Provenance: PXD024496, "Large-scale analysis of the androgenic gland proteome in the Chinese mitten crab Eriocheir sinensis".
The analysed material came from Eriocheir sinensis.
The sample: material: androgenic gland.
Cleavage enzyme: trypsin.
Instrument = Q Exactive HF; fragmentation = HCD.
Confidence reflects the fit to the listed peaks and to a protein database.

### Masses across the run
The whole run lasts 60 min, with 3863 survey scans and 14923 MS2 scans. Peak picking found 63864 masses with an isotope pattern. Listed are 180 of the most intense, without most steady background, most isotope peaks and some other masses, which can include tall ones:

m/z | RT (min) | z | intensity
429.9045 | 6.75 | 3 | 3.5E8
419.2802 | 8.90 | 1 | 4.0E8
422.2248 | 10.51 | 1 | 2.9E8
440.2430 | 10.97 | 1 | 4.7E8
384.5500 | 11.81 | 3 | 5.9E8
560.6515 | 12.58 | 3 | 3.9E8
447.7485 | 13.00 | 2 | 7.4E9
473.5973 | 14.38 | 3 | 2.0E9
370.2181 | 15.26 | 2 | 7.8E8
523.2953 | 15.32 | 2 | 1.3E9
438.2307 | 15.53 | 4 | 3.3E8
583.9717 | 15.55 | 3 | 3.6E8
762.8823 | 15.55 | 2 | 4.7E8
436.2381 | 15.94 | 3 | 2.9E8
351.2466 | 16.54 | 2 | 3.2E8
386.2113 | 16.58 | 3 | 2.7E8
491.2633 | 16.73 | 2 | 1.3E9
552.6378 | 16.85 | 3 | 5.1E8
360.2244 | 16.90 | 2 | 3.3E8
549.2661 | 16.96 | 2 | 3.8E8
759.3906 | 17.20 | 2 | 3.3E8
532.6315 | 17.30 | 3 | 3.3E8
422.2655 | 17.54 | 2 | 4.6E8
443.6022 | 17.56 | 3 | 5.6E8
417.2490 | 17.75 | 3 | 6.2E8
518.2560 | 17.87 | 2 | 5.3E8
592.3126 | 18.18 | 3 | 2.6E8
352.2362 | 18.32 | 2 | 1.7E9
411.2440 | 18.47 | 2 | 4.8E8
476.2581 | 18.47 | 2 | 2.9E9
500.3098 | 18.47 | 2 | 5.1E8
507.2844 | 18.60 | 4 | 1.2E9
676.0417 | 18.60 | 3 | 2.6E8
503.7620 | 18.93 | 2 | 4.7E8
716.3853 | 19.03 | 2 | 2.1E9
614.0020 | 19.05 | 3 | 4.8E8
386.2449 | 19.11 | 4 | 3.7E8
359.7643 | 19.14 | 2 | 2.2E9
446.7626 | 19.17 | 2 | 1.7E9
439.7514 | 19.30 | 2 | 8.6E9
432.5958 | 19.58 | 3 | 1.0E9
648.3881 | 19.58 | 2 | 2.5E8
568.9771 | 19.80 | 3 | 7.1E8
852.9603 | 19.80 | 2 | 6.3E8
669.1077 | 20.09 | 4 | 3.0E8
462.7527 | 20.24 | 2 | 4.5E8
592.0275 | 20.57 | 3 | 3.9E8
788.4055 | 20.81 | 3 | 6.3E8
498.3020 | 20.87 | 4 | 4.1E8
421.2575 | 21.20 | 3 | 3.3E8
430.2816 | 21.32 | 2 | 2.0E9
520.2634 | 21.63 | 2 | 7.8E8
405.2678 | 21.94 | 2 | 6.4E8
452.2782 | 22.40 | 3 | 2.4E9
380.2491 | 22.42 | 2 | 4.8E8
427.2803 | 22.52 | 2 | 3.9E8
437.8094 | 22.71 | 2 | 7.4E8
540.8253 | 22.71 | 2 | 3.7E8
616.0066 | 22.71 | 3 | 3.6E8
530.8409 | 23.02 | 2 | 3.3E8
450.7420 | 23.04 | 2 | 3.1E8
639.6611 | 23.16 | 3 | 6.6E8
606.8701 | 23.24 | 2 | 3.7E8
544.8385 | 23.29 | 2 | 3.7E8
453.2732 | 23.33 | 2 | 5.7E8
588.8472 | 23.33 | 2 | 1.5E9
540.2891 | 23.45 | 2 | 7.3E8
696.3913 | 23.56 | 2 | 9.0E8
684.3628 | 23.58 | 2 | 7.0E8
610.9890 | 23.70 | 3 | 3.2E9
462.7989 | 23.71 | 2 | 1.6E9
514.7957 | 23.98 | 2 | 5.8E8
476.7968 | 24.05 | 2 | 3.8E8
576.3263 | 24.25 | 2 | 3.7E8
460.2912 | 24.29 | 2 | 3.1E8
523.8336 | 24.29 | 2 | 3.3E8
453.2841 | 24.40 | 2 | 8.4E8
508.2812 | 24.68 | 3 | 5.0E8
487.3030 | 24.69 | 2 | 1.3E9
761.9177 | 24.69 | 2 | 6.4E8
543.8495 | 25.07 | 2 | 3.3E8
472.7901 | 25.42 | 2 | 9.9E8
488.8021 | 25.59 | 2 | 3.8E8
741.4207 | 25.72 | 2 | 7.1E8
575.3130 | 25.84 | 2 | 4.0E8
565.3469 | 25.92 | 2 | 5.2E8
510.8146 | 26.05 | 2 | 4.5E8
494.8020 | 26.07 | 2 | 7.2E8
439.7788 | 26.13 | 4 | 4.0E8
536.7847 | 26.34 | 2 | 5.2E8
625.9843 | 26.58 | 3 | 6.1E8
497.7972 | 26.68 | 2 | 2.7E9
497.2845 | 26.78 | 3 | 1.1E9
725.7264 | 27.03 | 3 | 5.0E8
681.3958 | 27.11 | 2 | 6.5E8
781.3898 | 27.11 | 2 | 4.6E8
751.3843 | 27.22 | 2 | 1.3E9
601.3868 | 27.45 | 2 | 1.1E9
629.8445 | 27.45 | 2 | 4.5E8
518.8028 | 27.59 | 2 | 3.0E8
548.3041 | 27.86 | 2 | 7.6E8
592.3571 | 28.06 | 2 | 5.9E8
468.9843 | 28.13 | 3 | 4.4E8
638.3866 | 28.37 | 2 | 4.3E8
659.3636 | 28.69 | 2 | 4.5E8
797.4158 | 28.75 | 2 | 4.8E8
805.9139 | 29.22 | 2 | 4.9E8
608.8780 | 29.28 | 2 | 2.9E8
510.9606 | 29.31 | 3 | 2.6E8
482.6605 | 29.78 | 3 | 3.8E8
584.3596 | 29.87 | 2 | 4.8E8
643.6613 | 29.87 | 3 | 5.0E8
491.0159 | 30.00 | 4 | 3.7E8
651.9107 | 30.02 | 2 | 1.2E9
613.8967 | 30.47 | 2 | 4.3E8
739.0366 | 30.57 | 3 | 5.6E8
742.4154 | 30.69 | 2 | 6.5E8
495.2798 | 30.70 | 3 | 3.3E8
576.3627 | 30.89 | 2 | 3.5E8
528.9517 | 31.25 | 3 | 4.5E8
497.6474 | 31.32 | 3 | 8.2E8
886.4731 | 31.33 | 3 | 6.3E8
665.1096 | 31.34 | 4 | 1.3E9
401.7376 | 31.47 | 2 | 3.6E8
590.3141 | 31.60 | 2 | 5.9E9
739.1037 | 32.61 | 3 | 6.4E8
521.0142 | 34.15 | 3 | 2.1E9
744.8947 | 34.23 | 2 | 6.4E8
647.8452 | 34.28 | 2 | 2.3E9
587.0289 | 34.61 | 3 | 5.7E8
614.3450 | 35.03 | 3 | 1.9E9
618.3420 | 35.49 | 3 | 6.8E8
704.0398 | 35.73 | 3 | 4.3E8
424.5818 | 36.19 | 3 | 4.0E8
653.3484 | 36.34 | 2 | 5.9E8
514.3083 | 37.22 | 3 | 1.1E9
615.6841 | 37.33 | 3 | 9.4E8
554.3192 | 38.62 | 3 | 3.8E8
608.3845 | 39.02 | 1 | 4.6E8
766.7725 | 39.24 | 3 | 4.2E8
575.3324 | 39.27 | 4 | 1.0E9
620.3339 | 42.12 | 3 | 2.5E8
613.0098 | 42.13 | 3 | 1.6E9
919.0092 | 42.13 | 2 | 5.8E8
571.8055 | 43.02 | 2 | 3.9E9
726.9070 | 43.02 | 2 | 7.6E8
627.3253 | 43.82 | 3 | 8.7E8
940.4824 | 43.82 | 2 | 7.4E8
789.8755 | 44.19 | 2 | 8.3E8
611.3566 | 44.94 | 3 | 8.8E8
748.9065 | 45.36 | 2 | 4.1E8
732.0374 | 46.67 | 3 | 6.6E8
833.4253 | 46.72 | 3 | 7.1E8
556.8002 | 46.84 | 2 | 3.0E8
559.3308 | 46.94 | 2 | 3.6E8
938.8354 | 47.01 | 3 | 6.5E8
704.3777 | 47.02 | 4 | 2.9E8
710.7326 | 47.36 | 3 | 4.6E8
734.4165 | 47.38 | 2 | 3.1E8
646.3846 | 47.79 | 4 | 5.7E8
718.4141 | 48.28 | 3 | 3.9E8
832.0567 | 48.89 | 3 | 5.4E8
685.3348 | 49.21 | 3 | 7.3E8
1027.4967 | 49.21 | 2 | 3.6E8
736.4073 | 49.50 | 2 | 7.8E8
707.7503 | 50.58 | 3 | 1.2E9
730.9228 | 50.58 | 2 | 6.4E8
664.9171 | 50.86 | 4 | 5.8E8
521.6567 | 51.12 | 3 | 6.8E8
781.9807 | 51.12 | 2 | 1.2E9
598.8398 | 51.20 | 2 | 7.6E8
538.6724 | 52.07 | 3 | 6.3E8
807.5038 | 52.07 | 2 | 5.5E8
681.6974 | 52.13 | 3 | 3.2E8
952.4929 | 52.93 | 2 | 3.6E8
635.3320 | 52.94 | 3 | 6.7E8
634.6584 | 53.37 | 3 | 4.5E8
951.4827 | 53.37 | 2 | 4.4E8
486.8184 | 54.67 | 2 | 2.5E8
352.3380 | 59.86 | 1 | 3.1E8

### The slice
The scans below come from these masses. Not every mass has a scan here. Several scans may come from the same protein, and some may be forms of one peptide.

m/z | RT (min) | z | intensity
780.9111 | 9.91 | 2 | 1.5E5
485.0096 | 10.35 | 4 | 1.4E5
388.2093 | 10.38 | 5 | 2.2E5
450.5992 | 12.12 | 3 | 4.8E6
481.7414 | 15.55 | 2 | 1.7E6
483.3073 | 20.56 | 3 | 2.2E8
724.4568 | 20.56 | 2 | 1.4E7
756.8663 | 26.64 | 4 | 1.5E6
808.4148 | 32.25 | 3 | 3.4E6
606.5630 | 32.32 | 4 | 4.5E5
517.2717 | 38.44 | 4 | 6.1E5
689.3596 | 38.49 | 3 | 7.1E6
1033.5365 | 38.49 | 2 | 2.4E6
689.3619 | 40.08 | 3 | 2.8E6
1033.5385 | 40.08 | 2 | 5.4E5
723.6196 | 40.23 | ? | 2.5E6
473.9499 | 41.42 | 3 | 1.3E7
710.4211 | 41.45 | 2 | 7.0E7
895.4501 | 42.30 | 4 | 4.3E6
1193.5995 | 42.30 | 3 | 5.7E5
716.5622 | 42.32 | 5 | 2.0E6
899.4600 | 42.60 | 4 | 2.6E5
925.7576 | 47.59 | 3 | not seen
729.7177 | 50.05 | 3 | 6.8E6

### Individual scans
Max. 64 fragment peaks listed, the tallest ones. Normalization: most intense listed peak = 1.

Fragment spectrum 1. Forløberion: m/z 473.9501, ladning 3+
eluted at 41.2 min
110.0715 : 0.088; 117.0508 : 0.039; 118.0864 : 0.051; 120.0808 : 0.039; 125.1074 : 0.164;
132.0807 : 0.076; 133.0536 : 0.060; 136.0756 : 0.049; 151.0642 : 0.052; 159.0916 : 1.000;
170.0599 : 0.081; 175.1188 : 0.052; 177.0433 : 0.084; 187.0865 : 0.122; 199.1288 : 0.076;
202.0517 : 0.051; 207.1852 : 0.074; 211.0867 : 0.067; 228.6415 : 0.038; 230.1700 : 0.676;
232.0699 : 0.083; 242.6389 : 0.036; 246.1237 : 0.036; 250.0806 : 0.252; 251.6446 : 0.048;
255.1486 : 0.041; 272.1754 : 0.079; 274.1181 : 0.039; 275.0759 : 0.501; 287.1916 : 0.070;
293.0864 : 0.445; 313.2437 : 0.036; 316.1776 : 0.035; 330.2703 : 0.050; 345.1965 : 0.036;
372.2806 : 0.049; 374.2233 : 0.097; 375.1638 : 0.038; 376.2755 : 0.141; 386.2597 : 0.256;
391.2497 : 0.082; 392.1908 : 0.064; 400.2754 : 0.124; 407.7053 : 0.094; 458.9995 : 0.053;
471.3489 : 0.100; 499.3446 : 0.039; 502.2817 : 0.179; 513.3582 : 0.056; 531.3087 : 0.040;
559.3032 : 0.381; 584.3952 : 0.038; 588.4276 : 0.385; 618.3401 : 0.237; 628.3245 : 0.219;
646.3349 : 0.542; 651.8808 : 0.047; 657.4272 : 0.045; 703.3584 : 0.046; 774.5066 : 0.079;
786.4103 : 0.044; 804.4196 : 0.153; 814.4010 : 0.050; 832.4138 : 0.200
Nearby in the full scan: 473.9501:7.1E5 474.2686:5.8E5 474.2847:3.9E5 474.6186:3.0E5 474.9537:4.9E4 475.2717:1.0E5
Fragment annotation: 118.0864 y1 | 588.4276 y3 | 774.5066 y4 | 287.1916 b1 | 374.2233 b2 | 502.2817 b3 | 559.3032 b4 | 646.3349 b5 | 832.4138 b6 | 651.8808 b8^2+ | 628.3245 b5-18 | 814.4010 b6-18 | 531.3087 a4 | 618.3401 a5 | 804.4196 a6 | 657.4272 WIK[TMT6plex] internal | 159.0916 W immonium | 230.1700 tag ion
Sequence: [TMT6plex]-GSQGSWIK[TMT6plex]V
Confidence: confident
Protein: Etse (Etse, A0AAU6S4G7, Eriocheir sinensis)

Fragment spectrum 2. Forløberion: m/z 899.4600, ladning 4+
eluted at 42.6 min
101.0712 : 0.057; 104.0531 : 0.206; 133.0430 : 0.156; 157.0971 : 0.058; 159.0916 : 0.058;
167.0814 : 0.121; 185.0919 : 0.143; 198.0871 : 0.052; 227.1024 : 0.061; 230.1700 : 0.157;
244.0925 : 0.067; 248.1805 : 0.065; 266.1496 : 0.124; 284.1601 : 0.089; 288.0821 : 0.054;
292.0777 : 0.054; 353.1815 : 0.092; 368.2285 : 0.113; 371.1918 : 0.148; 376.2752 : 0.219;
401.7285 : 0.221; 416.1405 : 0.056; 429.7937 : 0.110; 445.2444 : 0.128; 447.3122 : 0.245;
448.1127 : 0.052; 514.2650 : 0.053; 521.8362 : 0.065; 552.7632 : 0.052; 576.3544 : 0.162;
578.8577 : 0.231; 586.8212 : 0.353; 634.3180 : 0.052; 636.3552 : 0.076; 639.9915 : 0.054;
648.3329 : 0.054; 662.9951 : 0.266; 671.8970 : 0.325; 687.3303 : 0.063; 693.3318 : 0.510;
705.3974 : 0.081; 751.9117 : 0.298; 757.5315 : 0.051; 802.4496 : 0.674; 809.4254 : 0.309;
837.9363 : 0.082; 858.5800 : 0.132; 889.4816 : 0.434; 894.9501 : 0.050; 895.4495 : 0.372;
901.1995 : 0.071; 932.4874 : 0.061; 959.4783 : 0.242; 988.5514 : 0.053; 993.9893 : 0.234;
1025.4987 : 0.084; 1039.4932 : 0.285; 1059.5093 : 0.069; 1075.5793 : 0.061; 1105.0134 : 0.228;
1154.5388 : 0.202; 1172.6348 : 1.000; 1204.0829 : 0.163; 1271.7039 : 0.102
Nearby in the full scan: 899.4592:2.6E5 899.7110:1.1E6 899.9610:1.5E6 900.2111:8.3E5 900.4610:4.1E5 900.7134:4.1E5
Fragment annotation: 376.2752 y1 | 447.3122 y2 | 576.3544 y3 | 705.3974 y4 | 802.4496 y5 | 401.7285 y5^2+ | 889.4816 y6 | 445.2444 y6^2+ | 988.5514 y7 | 1075.5793 y8 | 1172.6348 y9 | 586.8212 y9^2+ | 1271.7039 y10 | 636.3552 y10^2+ | 757.5315 b3 | 858.5800 b4 | 429.7937 b4^2+ | 521.8362 b6^2+ | 578.8577 b7^2+ | 671.8970 b8^2+ | 751.9117 b9^2+ | 809.4254 b10^2+ | 837.9363 b11^2+ | 895.4495 b12^2+ | 959.4783 b13^2+ | 1039.4932 b14^2+ | 894.9501 p-18^4+ | 157.0971 PS-28 internal | 167.0814 PS-18 internal | 185.0919 PS internal | 227.1024 PE internal | 244.0925 DQ internal | 266.1496 VPS-18 internal | 284.1601 VPS internal | 288.0821 N[Deamidated]GD internal | 371.1918 PSVS internal | 416.1405 N[Deamidated]GDQ internal | 448.1127 C[Carbamidomethyl]N[Deamidated]GD internal | 101.0712 Q immonium | 104.0531 M immonium | 133.0430 C(cam) immonium | 159.0916 W immonium | 230.1700 tag ion
Sequence: [TMT6plex]-K[TMT6plex]VATPSNWC[Carbamidomethyl]N[Deamidated]GDQC[Carbamidomethyl]M[Oxidation]VVPSVSPEEAK[TMT6plex]
Confidence: probable
Protein: 1-Cys peroxiredoxin (PRX6, C5H3W2, Eriocheir sinensis)

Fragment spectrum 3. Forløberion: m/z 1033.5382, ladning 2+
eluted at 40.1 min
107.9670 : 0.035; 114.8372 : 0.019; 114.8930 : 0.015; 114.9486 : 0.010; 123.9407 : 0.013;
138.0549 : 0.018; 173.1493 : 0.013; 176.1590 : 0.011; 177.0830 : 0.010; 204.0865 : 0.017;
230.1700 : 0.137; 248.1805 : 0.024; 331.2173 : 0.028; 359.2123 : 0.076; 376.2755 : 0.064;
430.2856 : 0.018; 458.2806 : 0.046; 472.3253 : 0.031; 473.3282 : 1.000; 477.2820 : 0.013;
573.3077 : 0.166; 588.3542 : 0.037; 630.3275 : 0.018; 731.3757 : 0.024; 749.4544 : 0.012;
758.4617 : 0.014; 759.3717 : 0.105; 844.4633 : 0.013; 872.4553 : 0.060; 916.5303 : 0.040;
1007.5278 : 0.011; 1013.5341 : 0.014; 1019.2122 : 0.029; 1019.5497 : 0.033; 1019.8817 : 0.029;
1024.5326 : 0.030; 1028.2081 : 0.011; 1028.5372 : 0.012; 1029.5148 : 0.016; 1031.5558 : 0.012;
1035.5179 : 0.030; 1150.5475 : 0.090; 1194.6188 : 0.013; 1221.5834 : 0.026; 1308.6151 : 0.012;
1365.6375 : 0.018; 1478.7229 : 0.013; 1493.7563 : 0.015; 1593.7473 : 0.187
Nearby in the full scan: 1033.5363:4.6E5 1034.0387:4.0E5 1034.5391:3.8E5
Fragment annotation: 376.2755 y1 | 473.3282 y2 | 588.3542 y3 | 758.4617 y5 | 916.5303 y7 | 1031.5558 y8 | 1194.6188 y9 | 1493.7563 y12 | 359.2123 b1 | 458.2806 b2 | 573.3077 b3 | 630.3275 b4 | 759.3717 b5 | 872.4553 b6 | 1035.5179 b7 | 1150.5475 b8 | 1221.5834 b9 | 1308.6151 b10 | 1365.6375 b11 | 1478.7229 b12 | 1593.7473 b13 | 331.2173 a1 | 430.2856 a2 | 731.3757 a5 | 844.4633 a6 | 1007.5278 a7 | 1024.5326 p-18^2+ | 230.1700 tag ion
Sequence: [TMT6plex]-EVDGEIYN[Deamidated]ASGIDPK[TMT6plex]
Confidence: confident
Protein: glutamate dehydrogenase [NAD(P)(+)] (G3M5H4, Eriocheir sinensis)

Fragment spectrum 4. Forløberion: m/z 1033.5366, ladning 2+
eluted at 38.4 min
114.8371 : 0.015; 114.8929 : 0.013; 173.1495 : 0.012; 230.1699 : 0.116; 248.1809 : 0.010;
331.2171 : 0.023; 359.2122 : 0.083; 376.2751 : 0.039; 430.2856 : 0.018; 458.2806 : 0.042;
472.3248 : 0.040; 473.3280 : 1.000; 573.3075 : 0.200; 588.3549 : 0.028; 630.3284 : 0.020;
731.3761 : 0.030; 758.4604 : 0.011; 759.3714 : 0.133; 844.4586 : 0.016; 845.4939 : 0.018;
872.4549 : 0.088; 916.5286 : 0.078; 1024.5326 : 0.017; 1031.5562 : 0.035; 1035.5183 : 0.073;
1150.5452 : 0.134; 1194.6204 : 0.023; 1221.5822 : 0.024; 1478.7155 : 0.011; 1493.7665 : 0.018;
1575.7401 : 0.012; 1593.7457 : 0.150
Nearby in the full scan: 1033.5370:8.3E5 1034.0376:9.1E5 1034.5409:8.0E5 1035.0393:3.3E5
Same precursor as scan 3, but 2 min earlier. Shared peaks include that scan's y1, y2, y3, y5, y7, y8, y9 and y12.
Fragment annotation: 376.2751 y1 | 473.3280 y2 | 588.3549 y3 | 758.4604 y5 | 845.4939 y6 | 916.5286 y7 | 1031.5562 y8 | 1194.6204 y9 | 1493.7665 y12 | 359.2122 b1 | 458.2806 b2 | 573.3075 b3 | 630.3284 b4 | 759.3714 b5 | 872.4549 b6 | 1035.5183 b7 | 1150.5452 b8 | 1221.5822 b9 | 1478.7155 b12 | 1593.7457 b13 | 1575.7401 b13-18 | 331.2171 a1 | 430.2856 a2 | 731.3761 a5 | 844.4586 a6 | 1024.5326 p-18^2+ | 230.1699 tag ion
Sequence: [TMT6plex]-EVDGEIYN[Deamidated]ASGIDPK[TMT6plex]
Confidence: confident
Protein: glutamate dehydrogenase [NAD(P)(+)] (G3M5H4, Eriocheir sinensis)

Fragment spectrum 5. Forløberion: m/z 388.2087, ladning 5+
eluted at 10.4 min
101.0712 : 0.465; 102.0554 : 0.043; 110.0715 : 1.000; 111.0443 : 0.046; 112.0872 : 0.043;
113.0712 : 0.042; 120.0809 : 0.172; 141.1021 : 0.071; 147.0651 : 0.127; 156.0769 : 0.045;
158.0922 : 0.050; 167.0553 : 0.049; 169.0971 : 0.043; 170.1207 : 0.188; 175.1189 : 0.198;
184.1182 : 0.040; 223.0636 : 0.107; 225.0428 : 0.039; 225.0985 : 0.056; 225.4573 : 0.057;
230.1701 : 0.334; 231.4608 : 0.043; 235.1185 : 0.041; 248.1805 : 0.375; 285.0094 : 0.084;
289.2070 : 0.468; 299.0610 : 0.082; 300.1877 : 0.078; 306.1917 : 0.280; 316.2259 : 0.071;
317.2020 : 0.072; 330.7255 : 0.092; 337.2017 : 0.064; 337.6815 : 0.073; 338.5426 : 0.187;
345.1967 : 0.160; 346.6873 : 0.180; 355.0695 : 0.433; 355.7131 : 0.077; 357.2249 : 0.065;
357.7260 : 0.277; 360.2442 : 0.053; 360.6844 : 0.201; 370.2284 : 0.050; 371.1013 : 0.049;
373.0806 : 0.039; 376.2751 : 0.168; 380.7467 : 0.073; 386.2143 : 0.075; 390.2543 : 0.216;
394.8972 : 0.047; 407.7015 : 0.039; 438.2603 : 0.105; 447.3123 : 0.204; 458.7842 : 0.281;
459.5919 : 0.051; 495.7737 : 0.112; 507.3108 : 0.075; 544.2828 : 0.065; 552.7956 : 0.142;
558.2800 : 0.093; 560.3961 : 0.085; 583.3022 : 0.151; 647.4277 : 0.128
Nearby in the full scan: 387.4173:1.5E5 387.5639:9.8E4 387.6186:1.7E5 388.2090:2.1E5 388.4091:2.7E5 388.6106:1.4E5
Fragment annotation: 175.1189 y1 | 316.2259 y3^2+ | 380.7467 y4^2+ | 438.2603 y5^2+ | 495.7737 y6^2+ | 552.7956 y7^2+ | 184.1182 b1^2+ | 583.3022 b3 | 360.6844 b4^2+ | 158.0922 y1-17 | 544.2828 y7-17^2+ | 102.0554 E immonium | 110.0715 H immonium | 112.0872 R-17 immonium | 230.1701 tag ion
Sequence: [TMT6plex]-HTDHINDDEK[TMT6plex]VR
Confidence: probable
Protein: Myosin Va (F6K356, Eriocheir sinensis)

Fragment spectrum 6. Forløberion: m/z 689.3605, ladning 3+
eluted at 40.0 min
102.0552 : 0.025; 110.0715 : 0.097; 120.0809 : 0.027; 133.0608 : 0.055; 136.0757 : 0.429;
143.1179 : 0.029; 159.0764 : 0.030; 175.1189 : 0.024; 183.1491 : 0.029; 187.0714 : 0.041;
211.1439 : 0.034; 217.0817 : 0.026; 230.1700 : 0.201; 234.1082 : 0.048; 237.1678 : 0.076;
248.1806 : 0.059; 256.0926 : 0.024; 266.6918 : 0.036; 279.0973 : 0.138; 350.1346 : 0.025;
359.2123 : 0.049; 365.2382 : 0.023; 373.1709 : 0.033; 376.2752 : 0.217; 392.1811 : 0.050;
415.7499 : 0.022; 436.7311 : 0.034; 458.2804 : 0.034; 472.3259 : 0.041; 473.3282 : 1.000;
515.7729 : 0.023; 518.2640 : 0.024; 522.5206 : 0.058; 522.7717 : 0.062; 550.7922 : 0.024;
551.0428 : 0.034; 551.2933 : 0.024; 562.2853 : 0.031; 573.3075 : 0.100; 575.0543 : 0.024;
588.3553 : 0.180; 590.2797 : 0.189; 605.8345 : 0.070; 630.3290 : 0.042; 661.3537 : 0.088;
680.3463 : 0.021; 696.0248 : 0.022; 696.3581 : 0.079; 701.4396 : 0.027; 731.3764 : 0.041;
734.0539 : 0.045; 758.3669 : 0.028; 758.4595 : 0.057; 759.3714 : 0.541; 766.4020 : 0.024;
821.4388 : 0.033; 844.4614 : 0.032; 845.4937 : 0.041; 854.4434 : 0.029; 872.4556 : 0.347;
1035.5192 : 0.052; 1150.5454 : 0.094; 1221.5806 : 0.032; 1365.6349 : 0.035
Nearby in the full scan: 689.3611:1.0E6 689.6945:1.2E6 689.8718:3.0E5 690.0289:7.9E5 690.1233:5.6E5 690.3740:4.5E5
The same neutral mass as scan 4, at another charge, but 2 min later. Recurring here: that scan's b7, b8, b9, y1, y2, y3, y5 and y6.
Fragment annotation: 376.2752 y1 | 473.3282 y2 | 237.1678 y2^2+ | 588.3553 y3 | 701.4396 y4 | 758.4595 y5 | 845.4937 y6 | 359.2123 b1 | 458.2804 b2 | 573.3075 b3 | 630.3290 b4 | 759.3714 b5 | 872.4556 b6 | 1035.5192 b7 | 1150.5454 b8 | 1221.5806 b9 | 1365.6349 b11 | 731.3764 a5 | 844.4614 a6 | 159.0764 AS internal | 187.0714 GE internal | 279.0973 YN[Deamidated] internal | 350.1346 YN[Deamidated]A internal | 373.1709 SGID internal | 392.1811 IYN[Deamidated] internal | 102.0552 E immonium | 136.0757 Y immonium | 230.1700 tag ion
Sequence: [TMT6plex]-EVDGEIYN[Deamidated]ASGIDPK[TMT6plex]
Confidence: confident
Protein: glutamate dehydrogenase [NAD(P)(+)] (G3M5H4, Eriocheir sinensis)

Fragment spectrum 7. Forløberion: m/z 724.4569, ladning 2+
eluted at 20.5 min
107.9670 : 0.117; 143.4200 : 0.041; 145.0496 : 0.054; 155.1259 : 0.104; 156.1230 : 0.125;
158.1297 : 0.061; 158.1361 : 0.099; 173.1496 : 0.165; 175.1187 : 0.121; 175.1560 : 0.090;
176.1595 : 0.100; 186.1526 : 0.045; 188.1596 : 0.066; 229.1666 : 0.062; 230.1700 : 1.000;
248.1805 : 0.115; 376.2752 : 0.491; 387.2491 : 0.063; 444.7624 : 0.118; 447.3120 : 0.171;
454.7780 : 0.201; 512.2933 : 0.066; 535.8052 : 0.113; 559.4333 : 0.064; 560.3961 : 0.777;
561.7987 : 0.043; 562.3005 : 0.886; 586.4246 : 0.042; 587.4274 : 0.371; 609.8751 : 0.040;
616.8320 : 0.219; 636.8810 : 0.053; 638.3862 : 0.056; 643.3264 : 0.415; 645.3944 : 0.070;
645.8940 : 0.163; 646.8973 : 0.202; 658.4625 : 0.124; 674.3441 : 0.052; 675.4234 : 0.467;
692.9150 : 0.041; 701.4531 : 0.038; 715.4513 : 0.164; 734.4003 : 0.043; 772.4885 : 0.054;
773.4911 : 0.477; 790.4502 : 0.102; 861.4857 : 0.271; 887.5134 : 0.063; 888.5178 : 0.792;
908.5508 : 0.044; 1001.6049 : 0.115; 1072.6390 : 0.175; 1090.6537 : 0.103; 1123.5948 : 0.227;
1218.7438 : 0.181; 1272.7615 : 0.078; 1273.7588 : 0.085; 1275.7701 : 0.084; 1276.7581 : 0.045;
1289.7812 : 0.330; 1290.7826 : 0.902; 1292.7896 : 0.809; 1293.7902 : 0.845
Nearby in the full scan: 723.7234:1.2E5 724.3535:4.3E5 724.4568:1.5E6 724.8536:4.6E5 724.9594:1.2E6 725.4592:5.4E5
Fragment annotation: 376.2752 y1 | 447.3120 y2 | 560.3961 y3 | 675.4234 y4 | 790.4502 y5 | 861.4857 y6 | 587.4274 b1 | 658.4625 b2 | 773.4911 b3 | 888.5178 b4 | 444.7624 b4^2+ | 1001.6049 b5 | 1072.6390 b6 | 559.4333 a1 | 715.4513 p-18^2+ | 230.1700 tag ion
Sequence: [TMT6plex]-K[TMT6plex]ADDLAK[TMT6plex]
Confidence: confident
Protein: Farnesoic acid O-methyltransferase (FAMeT, D0ENM5, Eriocheir sinensis)

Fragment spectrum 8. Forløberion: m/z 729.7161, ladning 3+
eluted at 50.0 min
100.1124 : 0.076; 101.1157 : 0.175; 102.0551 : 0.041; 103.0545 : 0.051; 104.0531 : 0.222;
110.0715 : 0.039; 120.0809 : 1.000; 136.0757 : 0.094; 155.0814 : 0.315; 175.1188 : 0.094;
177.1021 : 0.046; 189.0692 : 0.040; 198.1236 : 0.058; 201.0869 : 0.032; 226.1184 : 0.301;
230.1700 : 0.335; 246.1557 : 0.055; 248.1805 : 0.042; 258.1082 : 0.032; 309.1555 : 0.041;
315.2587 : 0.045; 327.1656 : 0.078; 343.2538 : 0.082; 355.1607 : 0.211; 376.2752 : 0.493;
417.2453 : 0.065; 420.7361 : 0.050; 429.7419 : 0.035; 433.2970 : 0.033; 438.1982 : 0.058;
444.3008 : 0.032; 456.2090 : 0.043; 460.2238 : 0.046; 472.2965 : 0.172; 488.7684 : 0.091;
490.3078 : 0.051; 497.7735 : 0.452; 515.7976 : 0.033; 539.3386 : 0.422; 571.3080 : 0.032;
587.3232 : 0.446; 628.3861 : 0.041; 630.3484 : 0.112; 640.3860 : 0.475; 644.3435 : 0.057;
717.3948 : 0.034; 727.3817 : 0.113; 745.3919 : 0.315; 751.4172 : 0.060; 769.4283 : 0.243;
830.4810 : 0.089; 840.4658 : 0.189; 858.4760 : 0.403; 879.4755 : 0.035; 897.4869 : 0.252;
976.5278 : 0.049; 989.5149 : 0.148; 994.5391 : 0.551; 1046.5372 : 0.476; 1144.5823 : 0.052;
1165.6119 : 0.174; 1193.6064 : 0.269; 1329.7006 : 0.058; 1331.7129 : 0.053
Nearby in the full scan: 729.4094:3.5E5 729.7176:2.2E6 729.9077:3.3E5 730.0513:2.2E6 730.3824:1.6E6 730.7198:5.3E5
Fragment annotation: 376.2752 y1 | 539.3386 y2 | 640.3860 y3 | 769.4283 y4 | 840.4658 y5 | 420.7361 y5^2+ | 897.4869 y6 | 994.5391 y7 | 497.7735 y7^2+ | 571.3080 y8^2+ | 343.2538 b1 | 472.2965 b2 | 587.3232 b3 | 644.3435 b4 | 745.3919 b5 | 858.4760 b6 | 989.5149 b7 | 1046.5372 b8 | 1193.6064 b9 | 751.4172 y4-18 | 879.4755 y6-18 | 976.5278 y7-18 | 488.7684 y7-18^2+ | 727.3817 b5-18 | 315.2587 a1 | 444.3008 a2 | 717.3948 a5 | 830.4810 a6 | 1165.6119 a9 | 155.0814 PG internal | 189.0692 MG internal | 201.0869 AE internal | 226.1184 PGA internal | 258.1082 GAE internal | 355.1607 PGAE internal | 456.2090 PGAET internal | 102.0551 E immonium | 104.0531 M immonium | 120.0809 F immonium | 136.0757 Y immonium | 230.1700 tag ion
Sequence: [TMT6plex]-IEN[Deamidated]GTIMGFPGAETYK[TMT6plex]
Confidence: confident
Protein: glutamate dehydrogenase [NAD(P)(+)] (G3M5H4, Eriocheir sinensis)

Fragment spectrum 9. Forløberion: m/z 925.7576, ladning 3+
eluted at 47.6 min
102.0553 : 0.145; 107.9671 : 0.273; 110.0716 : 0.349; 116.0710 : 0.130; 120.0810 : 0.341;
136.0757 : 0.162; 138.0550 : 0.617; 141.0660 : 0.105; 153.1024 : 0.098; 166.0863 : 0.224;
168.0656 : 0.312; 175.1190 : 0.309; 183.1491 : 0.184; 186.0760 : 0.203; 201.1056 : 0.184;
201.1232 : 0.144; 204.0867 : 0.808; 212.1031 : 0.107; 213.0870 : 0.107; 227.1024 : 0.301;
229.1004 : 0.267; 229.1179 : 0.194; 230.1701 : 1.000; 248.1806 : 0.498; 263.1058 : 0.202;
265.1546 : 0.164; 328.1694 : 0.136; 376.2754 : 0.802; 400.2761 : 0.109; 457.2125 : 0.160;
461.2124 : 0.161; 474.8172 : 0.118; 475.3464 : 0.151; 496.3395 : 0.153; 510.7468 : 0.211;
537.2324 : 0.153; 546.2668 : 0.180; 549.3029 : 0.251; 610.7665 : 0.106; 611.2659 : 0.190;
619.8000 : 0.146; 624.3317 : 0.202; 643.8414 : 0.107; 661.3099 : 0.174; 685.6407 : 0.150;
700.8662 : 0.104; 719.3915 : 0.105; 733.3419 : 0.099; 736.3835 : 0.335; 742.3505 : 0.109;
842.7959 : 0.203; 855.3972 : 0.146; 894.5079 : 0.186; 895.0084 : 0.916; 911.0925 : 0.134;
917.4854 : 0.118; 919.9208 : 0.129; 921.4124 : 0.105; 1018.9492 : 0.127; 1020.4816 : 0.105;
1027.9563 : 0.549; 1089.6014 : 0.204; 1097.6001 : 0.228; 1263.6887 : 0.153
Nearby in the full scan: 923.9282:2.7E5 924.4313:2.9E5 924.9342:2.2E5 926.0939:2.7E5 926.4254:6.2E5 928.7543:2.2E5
Fragment annotation: 166.0863 y1 | 265.1546 y2 | 624.3317 b4 | 921.4124 b6 | 461.2124 b6^2+ | 1020.4816 b7 | 510.7468 b7^2+ | 546.2668 b8^2+ | 619.8000 b9^2+ | 742.3505 b12^2+ | 855.3972 b14^2+ | 919.9208 b15^2+ | 1027.9563 b17^2+ | 733.3419 b12-18^2+ | 1018.9492 b17-18^2+ | 328.1694 PMV internal | 457.2125 PMVE internal | 102.0553 E immonium | 110.0716 H immonium | 120.0810 F immonium | 230.1701 tag ion
Sequence: [TMT6plex]-AAHDC[Carbamidomethyl]HVAFTSGPEETDPMVEVF
Confidence: confident
Protein: Farnesoic acid O-methyltransferase (FAMeT, D0ENM5, Eriocheir sinensis)

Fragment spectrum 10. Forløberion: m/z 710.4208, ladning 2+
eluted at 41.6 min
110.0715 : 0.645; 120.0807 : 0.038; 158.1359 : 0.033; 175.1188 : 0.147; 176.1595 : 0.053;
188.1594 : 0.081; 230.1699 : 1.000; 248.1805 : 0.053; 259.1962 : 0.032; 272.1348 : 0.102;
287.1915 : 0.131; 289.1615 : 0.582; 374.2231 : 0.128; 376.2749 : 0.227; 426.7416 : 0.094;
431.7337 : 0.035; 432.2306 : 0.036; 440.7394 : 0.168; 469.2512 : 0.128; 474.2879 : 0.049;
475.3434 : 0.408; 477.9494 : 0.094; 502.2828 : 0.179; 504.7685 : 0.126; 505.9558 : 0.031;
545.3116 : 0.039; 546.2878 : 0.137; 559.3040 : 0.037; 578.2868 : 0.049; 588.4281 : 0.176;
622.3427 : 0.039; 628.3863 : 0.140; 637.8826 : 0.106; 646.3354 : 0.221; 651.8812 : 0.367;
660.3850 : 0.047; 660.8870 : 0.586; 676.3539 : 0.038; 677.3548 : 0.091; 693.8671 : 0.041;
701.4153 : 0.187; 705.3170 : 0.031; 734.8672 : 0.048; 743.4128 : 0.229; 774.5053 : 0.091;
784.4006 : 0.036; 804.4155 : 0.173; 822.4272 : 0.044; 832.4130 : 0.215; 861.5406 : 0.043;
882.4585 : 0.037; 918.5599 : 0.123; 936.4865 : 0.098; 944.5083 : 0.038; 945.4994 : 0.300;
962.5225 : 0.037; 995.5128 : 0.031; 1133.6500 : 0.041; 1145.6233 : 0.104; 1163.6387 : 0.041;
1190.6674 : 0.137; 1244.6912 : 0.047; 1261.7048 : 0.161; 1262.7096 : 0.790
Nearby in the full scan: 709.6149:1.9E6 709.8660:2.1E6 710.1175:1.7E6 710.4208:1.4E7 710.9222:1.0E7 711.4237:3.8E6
The same neutral mass as scan 1, at another charge and at about the same time. Recurring here: that scan's b2, b3, b4, b5, b6, b8^2+, y3 and y4.
Fragment annotation: 475.3434 y2 | 588.4281 y3 | 774.5053 y4 | 861.5406 y5 | 918.5599 y6 | 1133.6500 y8 | 287.1915 b1 | 374.2231 b2 | 502.2828 b3 | 559.3040 b4 | 646.3354 b5 | 832.4130 b6 | 945.4994 b7 | 651.8812 b8^2+ | 259.1962 a1 | 474.2879 a3 | 804.4155 a6 | 701.4153 p-18^2+ | 230.1699 tag ion
Sequence: [TMT6plex]-GSQGSWIK[TMT6plex]V
Confidence: confident
Protein: Etse (Etse, A0AAU6S4G7, Eriocheir sinensis)

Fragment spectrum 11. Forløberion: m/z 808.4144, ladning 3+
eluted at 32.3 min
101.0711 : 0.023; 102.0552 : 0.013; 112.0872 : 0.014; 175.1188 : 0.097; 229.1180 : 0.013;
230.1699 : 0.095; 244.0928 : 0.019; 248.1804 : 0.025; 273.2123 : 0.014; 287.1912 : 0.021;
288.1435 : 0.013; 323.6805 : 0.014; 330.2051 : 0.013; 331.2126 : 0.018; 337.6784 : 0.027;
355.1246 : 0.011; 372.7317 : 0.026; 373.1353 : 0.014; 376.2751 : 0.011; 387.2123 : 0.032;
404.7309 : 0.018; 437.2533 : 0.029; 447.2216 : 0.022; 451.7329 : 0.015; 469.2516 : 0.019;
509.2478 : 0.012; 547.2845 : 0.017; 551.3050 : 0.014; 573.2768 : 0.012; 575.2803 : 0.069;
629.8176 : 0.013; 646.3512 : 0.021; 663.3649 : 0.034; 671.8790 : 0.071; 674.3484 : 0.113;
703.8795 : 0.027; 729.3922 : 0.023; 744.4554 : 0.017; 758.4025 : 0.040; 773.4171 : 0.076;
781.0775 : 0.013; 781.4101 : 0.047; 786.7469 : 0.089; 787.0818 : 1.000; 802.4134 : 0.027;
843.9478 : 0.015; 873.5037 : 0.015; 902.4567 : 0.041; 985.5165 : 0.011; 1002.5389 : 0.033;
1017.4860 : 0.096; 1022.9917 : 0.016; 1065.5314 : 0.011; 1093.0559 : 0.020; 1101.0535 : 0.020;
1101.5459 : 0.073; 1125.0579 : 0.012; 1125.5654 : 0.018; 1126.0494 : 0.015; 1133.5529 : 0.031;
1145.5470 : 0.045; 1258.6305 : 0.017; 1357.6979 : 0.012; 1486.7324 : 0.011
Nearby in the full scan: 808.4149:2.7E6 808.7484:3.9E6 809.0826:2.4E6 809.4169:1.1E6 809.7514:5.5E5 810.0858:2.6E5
Fragment annotation: 175.1188 y1 | 331.2126 y3^2+ | 404.7309 y4^2+ | 469.2516 y5^2+ | 703.8795 y9^2+ | 287.1912 b1 | 447.2216 b2 | 575.2803 b3 | 674.3484 b4 | 773.4171 b5 | 902.4567 b6 | 1017.4860 b7 | 1145.5470 b8 | 1258.6305 b9 | 1357.6979 b10 | 1486.7324 b11 | 1125.0579 b15^2+ | 744.4554 y4-64 | 372.7317 y4-64^2+ | 873.5037 y5-64 | 437.2533 y5-64^2+ | 1002.5389 y6-64 | 671.8790 y9-64^2+ | 547.2845 a3 | 646.3512 a4 | 787.0818 p-64^3+ | 802.4134 p-18^3+ | 355.1246 EDQ-18 internal | 373.1353 EDQ internal | 101.0711 Q immonium | 102.0552 E immonium | 112.0872 R-17 immonium | 230.1699 tag ion | 1125.5654 b15^2+ iso1
Sequence: [TMT6plex]-GC[Carbamidomethyl]QVVEDQLVEEM[Oxidation]K[TMT6plex]ER
Confidence: confident
Protein: glutamate dehydrogenase [NAD(P)(+)] (G3M5H4, Eriocheir sinensis)

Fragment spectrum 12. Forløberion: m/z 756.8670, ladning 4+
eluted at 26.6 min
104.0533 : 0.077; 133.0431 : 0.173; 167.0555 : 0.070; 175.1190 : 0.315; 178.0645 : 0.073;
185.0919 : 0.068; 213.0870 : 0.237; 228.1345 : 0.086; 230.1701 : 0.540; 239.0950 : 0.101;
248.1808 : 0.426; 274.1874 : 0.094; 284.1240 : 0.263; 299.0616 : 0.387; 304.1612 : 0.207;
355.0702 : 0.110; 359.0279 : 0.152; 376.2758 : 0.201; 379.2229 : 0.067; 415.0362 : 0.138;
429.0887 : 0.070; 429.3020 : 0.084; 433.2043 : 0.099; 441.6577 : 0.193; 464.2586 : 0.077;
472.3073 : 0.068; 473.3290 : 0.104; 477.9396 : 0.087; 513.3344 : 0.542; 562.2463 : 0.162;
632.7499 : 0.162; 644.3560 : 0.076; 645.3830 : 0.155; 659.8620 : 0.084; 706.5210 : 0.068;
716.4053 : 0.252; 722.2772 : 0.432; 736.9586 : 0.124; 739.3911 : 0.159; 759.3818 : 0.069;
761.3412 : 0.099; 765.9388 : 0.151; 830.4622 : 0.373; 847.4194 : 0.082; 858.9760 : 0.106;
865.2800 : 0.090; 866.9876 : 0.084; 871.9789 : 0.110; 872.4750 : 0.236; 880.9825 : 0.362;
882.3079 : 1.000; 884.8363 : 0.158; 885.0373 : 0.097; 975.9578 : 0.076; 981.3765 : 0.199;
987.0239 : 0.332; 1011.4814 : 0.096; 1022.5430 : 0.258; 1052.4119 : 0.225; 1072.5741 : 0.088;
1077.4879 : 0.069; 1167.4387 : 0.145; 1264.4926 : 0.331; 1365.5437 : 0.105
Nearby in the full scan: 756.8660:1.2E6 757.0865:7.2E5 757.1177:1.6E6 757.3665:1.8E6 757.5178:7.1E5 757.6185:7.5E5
Fragment annotation: 175.1190 y1 | 304.1612 y2 | 433.2043 y3 | 562.2463 y4 | 722.2772 y5 | 882.3079 y6 | 441.6577 y6^2+ | 981.3765 y7 | 1052.4119 y8 | 1167.4387 y9 | 1264.4926 y10 | 632.7499 y10^2+ | 1365.5437 y11 | 975.9578 y14^2+ | 1011.4814 y15^2+ | 228.1345 b2 | 379.2229 b5^2+ | 872.4750 b6 | 716.4053 b9^2+ | 477.9396 b9^3+ | 765.9388 b10^2+ | 830.4622 b11^2+ | 880.9825 b12^2+ | 987.0239 b14^2+ | 1022.5430 b15^2+ | 865.2800 y6-17 | 871.9789 b12-18^2+ | 185.0919 PD-28 internal | 213.0870 PD internal | 284.1240 PDA internal | 429.3020 AK[TMT6plex] internal | 472.3073 NK[TMT6plex] internal | 644.3560 NK[TMT6plex]GD internal | 104.0533 M immonium | 133.0431 C(cam) immonium | 230.1701 tag ion
Sequence: LNK[TMT6plex]GDDMAK[TMT6plex]VETPDAVC[Carbamidomethyl]C[Carbamidomethyl]EEER
Confidence: confident
Protein: Farnesoic acid O-methyltransferase (FAMeT, D0ENM5, Eriocheir sinensis)

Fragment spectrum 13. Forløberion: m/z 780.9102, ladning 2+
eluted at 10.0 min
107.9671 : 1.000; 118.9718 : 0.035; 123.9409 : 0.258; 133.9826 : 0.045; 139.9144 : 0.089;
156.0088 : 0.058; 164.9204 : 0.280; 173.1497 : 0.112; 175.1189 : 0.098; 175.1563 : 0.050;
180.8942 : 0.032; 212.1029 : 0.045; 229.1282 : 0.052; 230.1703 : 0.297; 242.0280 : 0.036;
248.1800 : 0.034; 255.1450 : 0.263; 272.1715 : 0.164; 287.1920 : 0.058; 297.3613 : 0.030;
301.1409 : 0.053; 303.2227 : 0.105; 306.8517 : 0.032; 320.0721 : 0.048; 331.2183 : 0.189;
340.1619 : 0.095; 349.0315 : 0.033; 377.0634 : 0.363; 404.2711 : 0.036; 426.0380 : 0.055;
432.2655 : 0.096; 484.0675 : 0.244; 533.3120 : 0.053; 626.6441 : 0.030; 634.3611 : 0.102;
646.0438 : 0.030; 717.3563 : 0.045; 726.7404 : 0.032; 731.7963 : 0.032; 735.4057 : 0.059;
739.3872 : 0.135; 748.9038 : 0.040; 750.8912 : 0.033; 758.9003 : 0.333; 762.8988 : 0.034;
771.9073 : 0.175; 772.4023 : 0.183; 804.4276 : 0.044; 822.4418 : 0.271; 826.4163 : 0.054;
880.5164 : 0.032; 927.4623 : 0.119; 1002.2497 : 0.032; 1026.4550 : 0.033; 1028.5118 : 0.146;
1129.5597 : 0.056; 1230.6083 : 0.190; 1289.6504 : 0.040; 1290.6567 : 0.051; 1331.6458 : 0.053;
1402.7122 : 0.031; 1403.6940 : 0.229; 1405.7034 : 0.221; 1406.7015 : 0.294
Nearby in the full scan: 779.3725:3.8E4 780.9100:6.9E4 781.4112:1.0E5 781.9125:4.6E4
Fragment annotation: 175.1189 y1 | 272.1715 y2 | 739.3872 y6 | 826.4163 y7 | 927.4623 y8 | 1028.5118 y9 | 1129.5597 y10 | 1230.6083 y11 | 331.2183 b1 | 432.2655 b2 | 533.3120 b3 | 634.3611 b4 | 735.4057 b5 | 822.4418 b6 | 1289.6504 b10 | 255.1450 y2-17 | 804.4276 b6-18 | 303.2227 a1 | 404.2711 a2 | 771.9073 p-18^2+ | 772.4023 p-17^2+ | 340.1619 PNQ internal | 230.1703 tag ion | 1290.6567 b10 iso1
Sequence: [TMT6plex]-TTTTTSPNQQPR
Confidence: confident
Protein: glutamate dehydrogenase [NAD(P)(+)] (G3M5H4, Eriocheir sinensis)

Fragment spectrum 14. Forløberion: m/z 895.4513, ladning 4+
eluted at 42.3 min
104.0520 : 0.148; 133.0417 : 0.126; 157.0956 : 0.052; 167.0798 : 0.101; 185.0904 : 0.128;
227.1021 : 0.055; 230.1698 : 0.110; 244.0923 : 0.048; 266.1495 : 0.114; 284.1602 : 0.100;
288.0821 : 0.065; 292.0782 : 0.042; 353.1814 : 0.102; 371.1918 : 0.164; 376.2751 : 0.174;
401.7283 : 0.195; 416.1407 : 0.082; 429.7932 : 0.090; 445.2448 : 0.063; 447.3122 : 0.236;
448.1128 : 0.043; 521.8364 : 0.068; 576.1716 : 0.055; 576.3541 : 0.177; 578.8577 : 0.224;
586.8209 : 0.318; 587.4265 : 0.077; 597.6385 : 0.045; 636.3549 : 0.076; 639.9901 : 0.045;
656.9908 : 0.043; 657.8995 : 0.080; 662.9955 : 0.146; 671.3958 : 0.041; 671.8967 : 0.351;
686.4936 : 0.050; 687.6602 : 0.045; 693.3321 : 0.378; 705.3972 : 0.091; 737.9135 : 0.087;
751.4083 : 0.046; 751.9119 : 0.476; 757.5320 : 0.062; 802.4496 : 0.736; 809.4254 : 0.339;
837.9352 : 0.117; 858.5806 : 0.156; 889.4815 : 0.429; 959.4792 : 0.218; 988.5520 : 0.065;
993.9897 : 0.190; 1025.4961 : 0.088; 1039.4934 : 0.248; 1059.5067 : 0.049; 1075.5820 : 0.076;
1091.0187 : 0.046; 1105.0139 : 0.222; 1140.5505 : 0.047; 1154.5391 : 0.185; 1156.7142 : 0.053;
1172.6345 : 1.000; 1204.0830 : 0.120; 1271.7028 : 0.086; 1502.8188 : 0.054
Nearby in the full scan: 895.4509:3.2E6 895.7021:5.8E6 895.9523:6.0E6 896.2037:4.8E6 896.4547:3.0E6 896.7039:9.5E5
Against scan 2, this peptide measures about 16.03 Da lighter. Shared peaks include that scan's y6, y6^2+, y7, y8, y9, y9^2+, y10 and y10^2+.
Fragment annotation: 376.2751 y1 | 447.3122 y2 | 576.3541 y3 | 705.3972 y4 | 802.4496 y5 | 401.7283 y5^2+ | 889.4815 y6 | 445.2448 y6^2+ | 988.5520 y7 | 1075.5820 y8 | 1172.6345 y9 | 586.8209 y9^2+ | 1271.7028 y10 | 636.3549 y10^2+ | 751.4083 y12^2+ | 587.4265 b1 | 686.4936 b2 | 757.5320 b3 | 858.5806 b4 | 429.7932 b4^2+ | 521.8364 b6^2+ | 1156.7142 b7 | 578.8577 b7^2+ | 671.8967 b8^2+ | 1502.8188 b9 | 751.9119 b9^2+ | 809.4254 b10^2+ | 837.9352 b11^2+ | 959.4792 b13^2+ | 1039.4934 b14^2+ | 1105.0139 b15^2+ | 1154.5391 b16^2+ | 1204.0830 b17^2+ | 157.0956 PS-28 internal | 167.0798 PS-18 internal | 185.0904 PS internal | 227.1021 PE internal | 244.0923 DQ internal | 266.1495 VPS-18 internal | 284.1602 VPS internal | 288.0821 N[Deamidated]GD internal | 292.0782 C[Carbamidomethyl]M internal | 371.1918 PSVS internal | 416.1407 N[Deamidated]GDQ internal | 448.1128 C[Carbamidomethyl]N[Deamidated]GD internal | 104.0520 M immonium | 133.0417 C(cam) immonium | 230.1698 tag ion
Sequence: [TMT6plex]-K[TMT6plex]VATPSNWC[Carbamidomethyl]N[Deamidated]GDQC[Carbamidomethyl]MVVPSVSPEEAK[TMT6plex]
Confidence: confident
Protein: 1-Cys peroxiredoxin (PRX6, C5H3W2, Eriocheir sinensis)

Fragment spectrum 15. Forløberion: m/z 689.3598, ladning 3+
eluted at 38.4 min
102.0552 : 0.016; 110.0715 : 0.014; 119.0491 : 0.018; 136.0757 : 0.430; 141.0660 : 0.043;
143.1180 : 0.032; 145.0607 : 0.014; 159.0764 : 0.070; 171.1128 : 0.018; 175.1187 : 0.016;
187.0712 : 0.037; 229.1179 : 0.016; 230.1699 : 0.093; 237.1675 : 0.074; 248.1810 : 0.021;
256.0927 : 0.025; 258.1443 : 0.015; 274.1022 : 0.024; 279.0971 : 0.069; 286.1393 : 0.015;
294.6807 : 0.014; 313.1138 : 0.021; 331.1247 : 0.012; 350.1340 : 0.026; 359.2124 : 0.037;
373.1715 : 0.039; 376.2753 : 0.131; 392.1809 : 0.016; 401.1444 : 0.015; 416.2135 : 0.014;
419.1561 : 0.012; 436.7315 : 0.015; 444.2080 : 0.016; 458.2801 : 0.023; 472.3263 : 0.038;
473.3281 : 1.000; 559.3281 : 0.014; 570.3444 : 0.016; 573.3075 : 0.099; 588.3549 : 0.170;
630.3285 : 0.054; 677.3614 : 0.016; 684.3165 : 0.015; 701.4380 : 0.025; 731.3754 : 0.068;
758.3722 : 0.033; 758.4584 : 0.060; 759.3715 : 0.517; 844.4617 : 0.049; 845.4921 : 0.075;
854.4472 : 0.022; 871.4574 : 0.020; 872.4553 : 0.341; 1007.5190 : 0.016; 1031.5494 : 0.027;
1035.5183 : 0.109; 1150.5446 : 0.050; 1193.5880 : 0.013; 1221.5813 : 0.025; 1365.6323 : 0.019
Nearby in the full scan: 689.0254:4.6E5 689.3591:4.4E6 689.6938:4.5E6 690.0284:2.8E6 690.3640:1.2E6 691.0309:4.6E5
The same neutral mass as scan 4, at another charge and at about the same time. The peaks in common include scan 4's b8, b9, y1, y2, y3, y5, y6 and y8.
Fragment annotation: 376.2753 y1 | 473.3281 y2 | 237.1675 y2^2+ | 588.3549 y3 | 294.6807 y3^2+ | 701.4380 y4 | 758.4584 y5 | 845.4921 y6 | 1031.5494 y8 | 359.2124 b1 | 458.2801 b2 | 573.3075 b3 | 630.3285 b4 | 759.3715 b5 | 872.4553 b6 | 1035.5183 b7 | 1150.5446 b8 | 1221.5813 b9 | 1365.6323 b11 | 570.3444 y3-18 | 731.3754 a5 | 844.4617 a6 | 1007.5190 a7 | 1193.5880 a9 | 141.0660 AS-18 internal | 143.1180 GI-28 internal | 145.0607 SG internal | 159.0764 AS internal | 171.1128 GI internal | 187.0712 GE internal | 229.1179 ID internal | 256.0927 N[Deamidated]AS-18 internal | 258.1443 SGI internal | 274.1022 N[Deamidated]AS internal | 279.0971 YN[Deamidated] internal | 286.1393 GID internal | 331.1247 N[Deamidated]ASG internal | 350.1340 YN[Deamidated]A internal | 373.1715 SGID internal | 392.1809 IYN[Deamidated] internal | 102.0552 E immonium | 136.0757 Y immonium | 230.1699 tag ion
Sequence: [TMT6plex]-EVDGEIYN[Deamidated]ASGIDPK[TMT6plex]
Confidence: confident
Protein: glutamate dehydrogenase [NAD(P)(+)] (G3M5H4, Eriocheir sinensis)

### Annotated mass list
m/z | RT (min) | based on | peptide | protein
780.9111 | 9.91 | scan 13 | [TMT6plex]-TTTTTSPNQQPR | glutamate dehydrogenase [NAD(P)(+)] (G3M5H4)
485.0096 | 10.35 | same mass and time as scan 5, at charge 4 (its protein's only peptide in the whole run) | [TMT6plex]-HTDHINDDEK[TMT6plex]VR | Myosin Va (F6K356) (rests on one peptide)
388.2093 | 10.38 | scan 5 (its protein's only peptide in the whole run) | [TMT6plex]-HTDHINDDEK[TMT6plex]VR | Myosin Va (F6K356) (rests on one peptide)
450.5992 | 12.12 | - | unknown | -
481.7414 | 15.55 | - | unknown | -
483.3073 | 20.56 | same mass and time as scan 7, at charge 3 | [TMT6plex]-K[TMT6plex]ADDLAK[TMT6plex] | FAMeT
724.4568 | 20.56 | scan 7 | [TMT6plex]-K[TMT6plex]ADDLAK[TMT6plex] | FAMeT
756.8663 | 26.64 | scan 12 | LNK[TMT6plex]GDDMAK[TMT6plex]VETPDAVC[Carbamidomethyl]C[Carbamidomethyl]EEER | FAMeT
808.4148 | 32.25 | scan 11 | [TMT6plex]-GC[Carbamidomethyl]QVVEDQLVEEM[Oxidation]K[TMT6plex]ER | glutamate dehydrogenase [NAD(P)(+)] (G3M5H4)
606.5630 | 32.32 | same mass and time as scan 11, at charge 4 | [TMT6plex]-GC[Carbamidomethyl]QVVEDQLVEEM[Oxidation]K[TMT6plex]ER | glutamate dehydrogenase [NAD(P)(+)] (G3M5H4)
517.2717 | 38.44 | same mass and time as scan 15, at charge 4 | [TMT6plex]-EVDGEIYN[Deamidated]ASGIDPK[TMT6plex] | glutamate dehydrogenase [NAD(P)(+)] (G3M5H4)
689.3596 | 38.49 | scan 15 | [TMT6plex]-EVDGEIYN[Deamidated]ASGIDPK[TMT6plex] | glutamate dehydrogenase [NAD(P)(+)] (G3M5H4)
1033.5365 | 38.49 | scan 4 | [TMT6plex]-EVDGEIYN[Deamidated]ASGIDPK[TMT6plex] | glutamate dehydrogenase [NAD(P)(+)] (G3M5H4)
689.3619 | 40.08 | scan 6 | [TMT6plex]-EVDGEIYN[Deamidated]ASGIDPK[TMT6plex] | glutamate dehydrogenase [NAD(P)(+)] (G3M5H4)
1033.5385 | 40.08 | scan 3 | [TMT6plex]-EVDGEIYN[Deamidated]ASGIDPK[TMT6plex] | glutamate dehydrogenase [NAD(P)(+)] (G3M5H4)
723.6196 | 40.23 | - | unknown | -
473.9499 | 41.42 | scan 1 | [TMT6plex]-GSQGSWIK[TMT6plex]V | Etse
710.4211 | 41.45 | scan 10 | [TMT6plex]-GSQGSWIK[TMT6plex]V | Etse
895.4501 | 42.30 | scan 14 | [TMT6plex]-K[TMT6plex]VATPSNWC[Carbamidomethyl]N[Deamidated]GDQC[Carbamidomethyl]MVVPSVSPEEAK[TMT6plex] | PRX6
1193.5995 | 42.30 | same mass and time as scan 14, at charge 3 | [TMT6plex]-K[TMT6plex]VATPSNWC[Carbamidomethyl]N[Deamidated]GDQC[Carbamidomethyl]MVVPSVSPEEAK[TMT6plex] | PRX6
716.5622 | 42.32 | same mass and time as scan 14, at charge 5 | [TMT6plex]-K[TMT6plex]VATPSNWC[Carbamidomethyl]N[Deamidated]GDQC[Carbamidomethyl]MVVPSVSPEEAK[TMT6plex] | PRX6
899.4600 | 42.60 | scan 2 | [TMT6plex]-K[TMT6plex]VATPSNWC[Carbamidomethyl]N[Deamidated]GDQC[Carbamidomethyl]M[Oxidation]VVPSVSPEEAK[TMT6plex] | PRX6
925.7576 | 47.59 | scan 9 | [TMT6plex]-AAHDC[Carbamidomethyl]HVAFTSGPEETDPMVEVF | FAMeT
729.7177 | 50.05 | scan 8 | [TMT6plex]-IEN[Deamidated]GTIMGFPGAETYK[TMT6plex] | glutamate dehydrogenase [NAD(P)(+)] (G3M5H4)

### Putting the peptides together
- Scans 3, 4, 6, 8, 11, 13 and 15: 4 peptides of glutamate dehydrogenase [NAD(P)(+)] (G3M5H4, Eriocheir sinensis). These scans cover residues 34-45, 82-97, 337-351 and 358-373 of its 564 residues.
- Scans 7, 9 and 12: 3 peptides of Farnesoic acid O-methyltransferase (FAMeT, D0ENM5, Eriocheir sinensis). These scans cover residues 33-55, 70-76 and 204-225 of its 276 residues.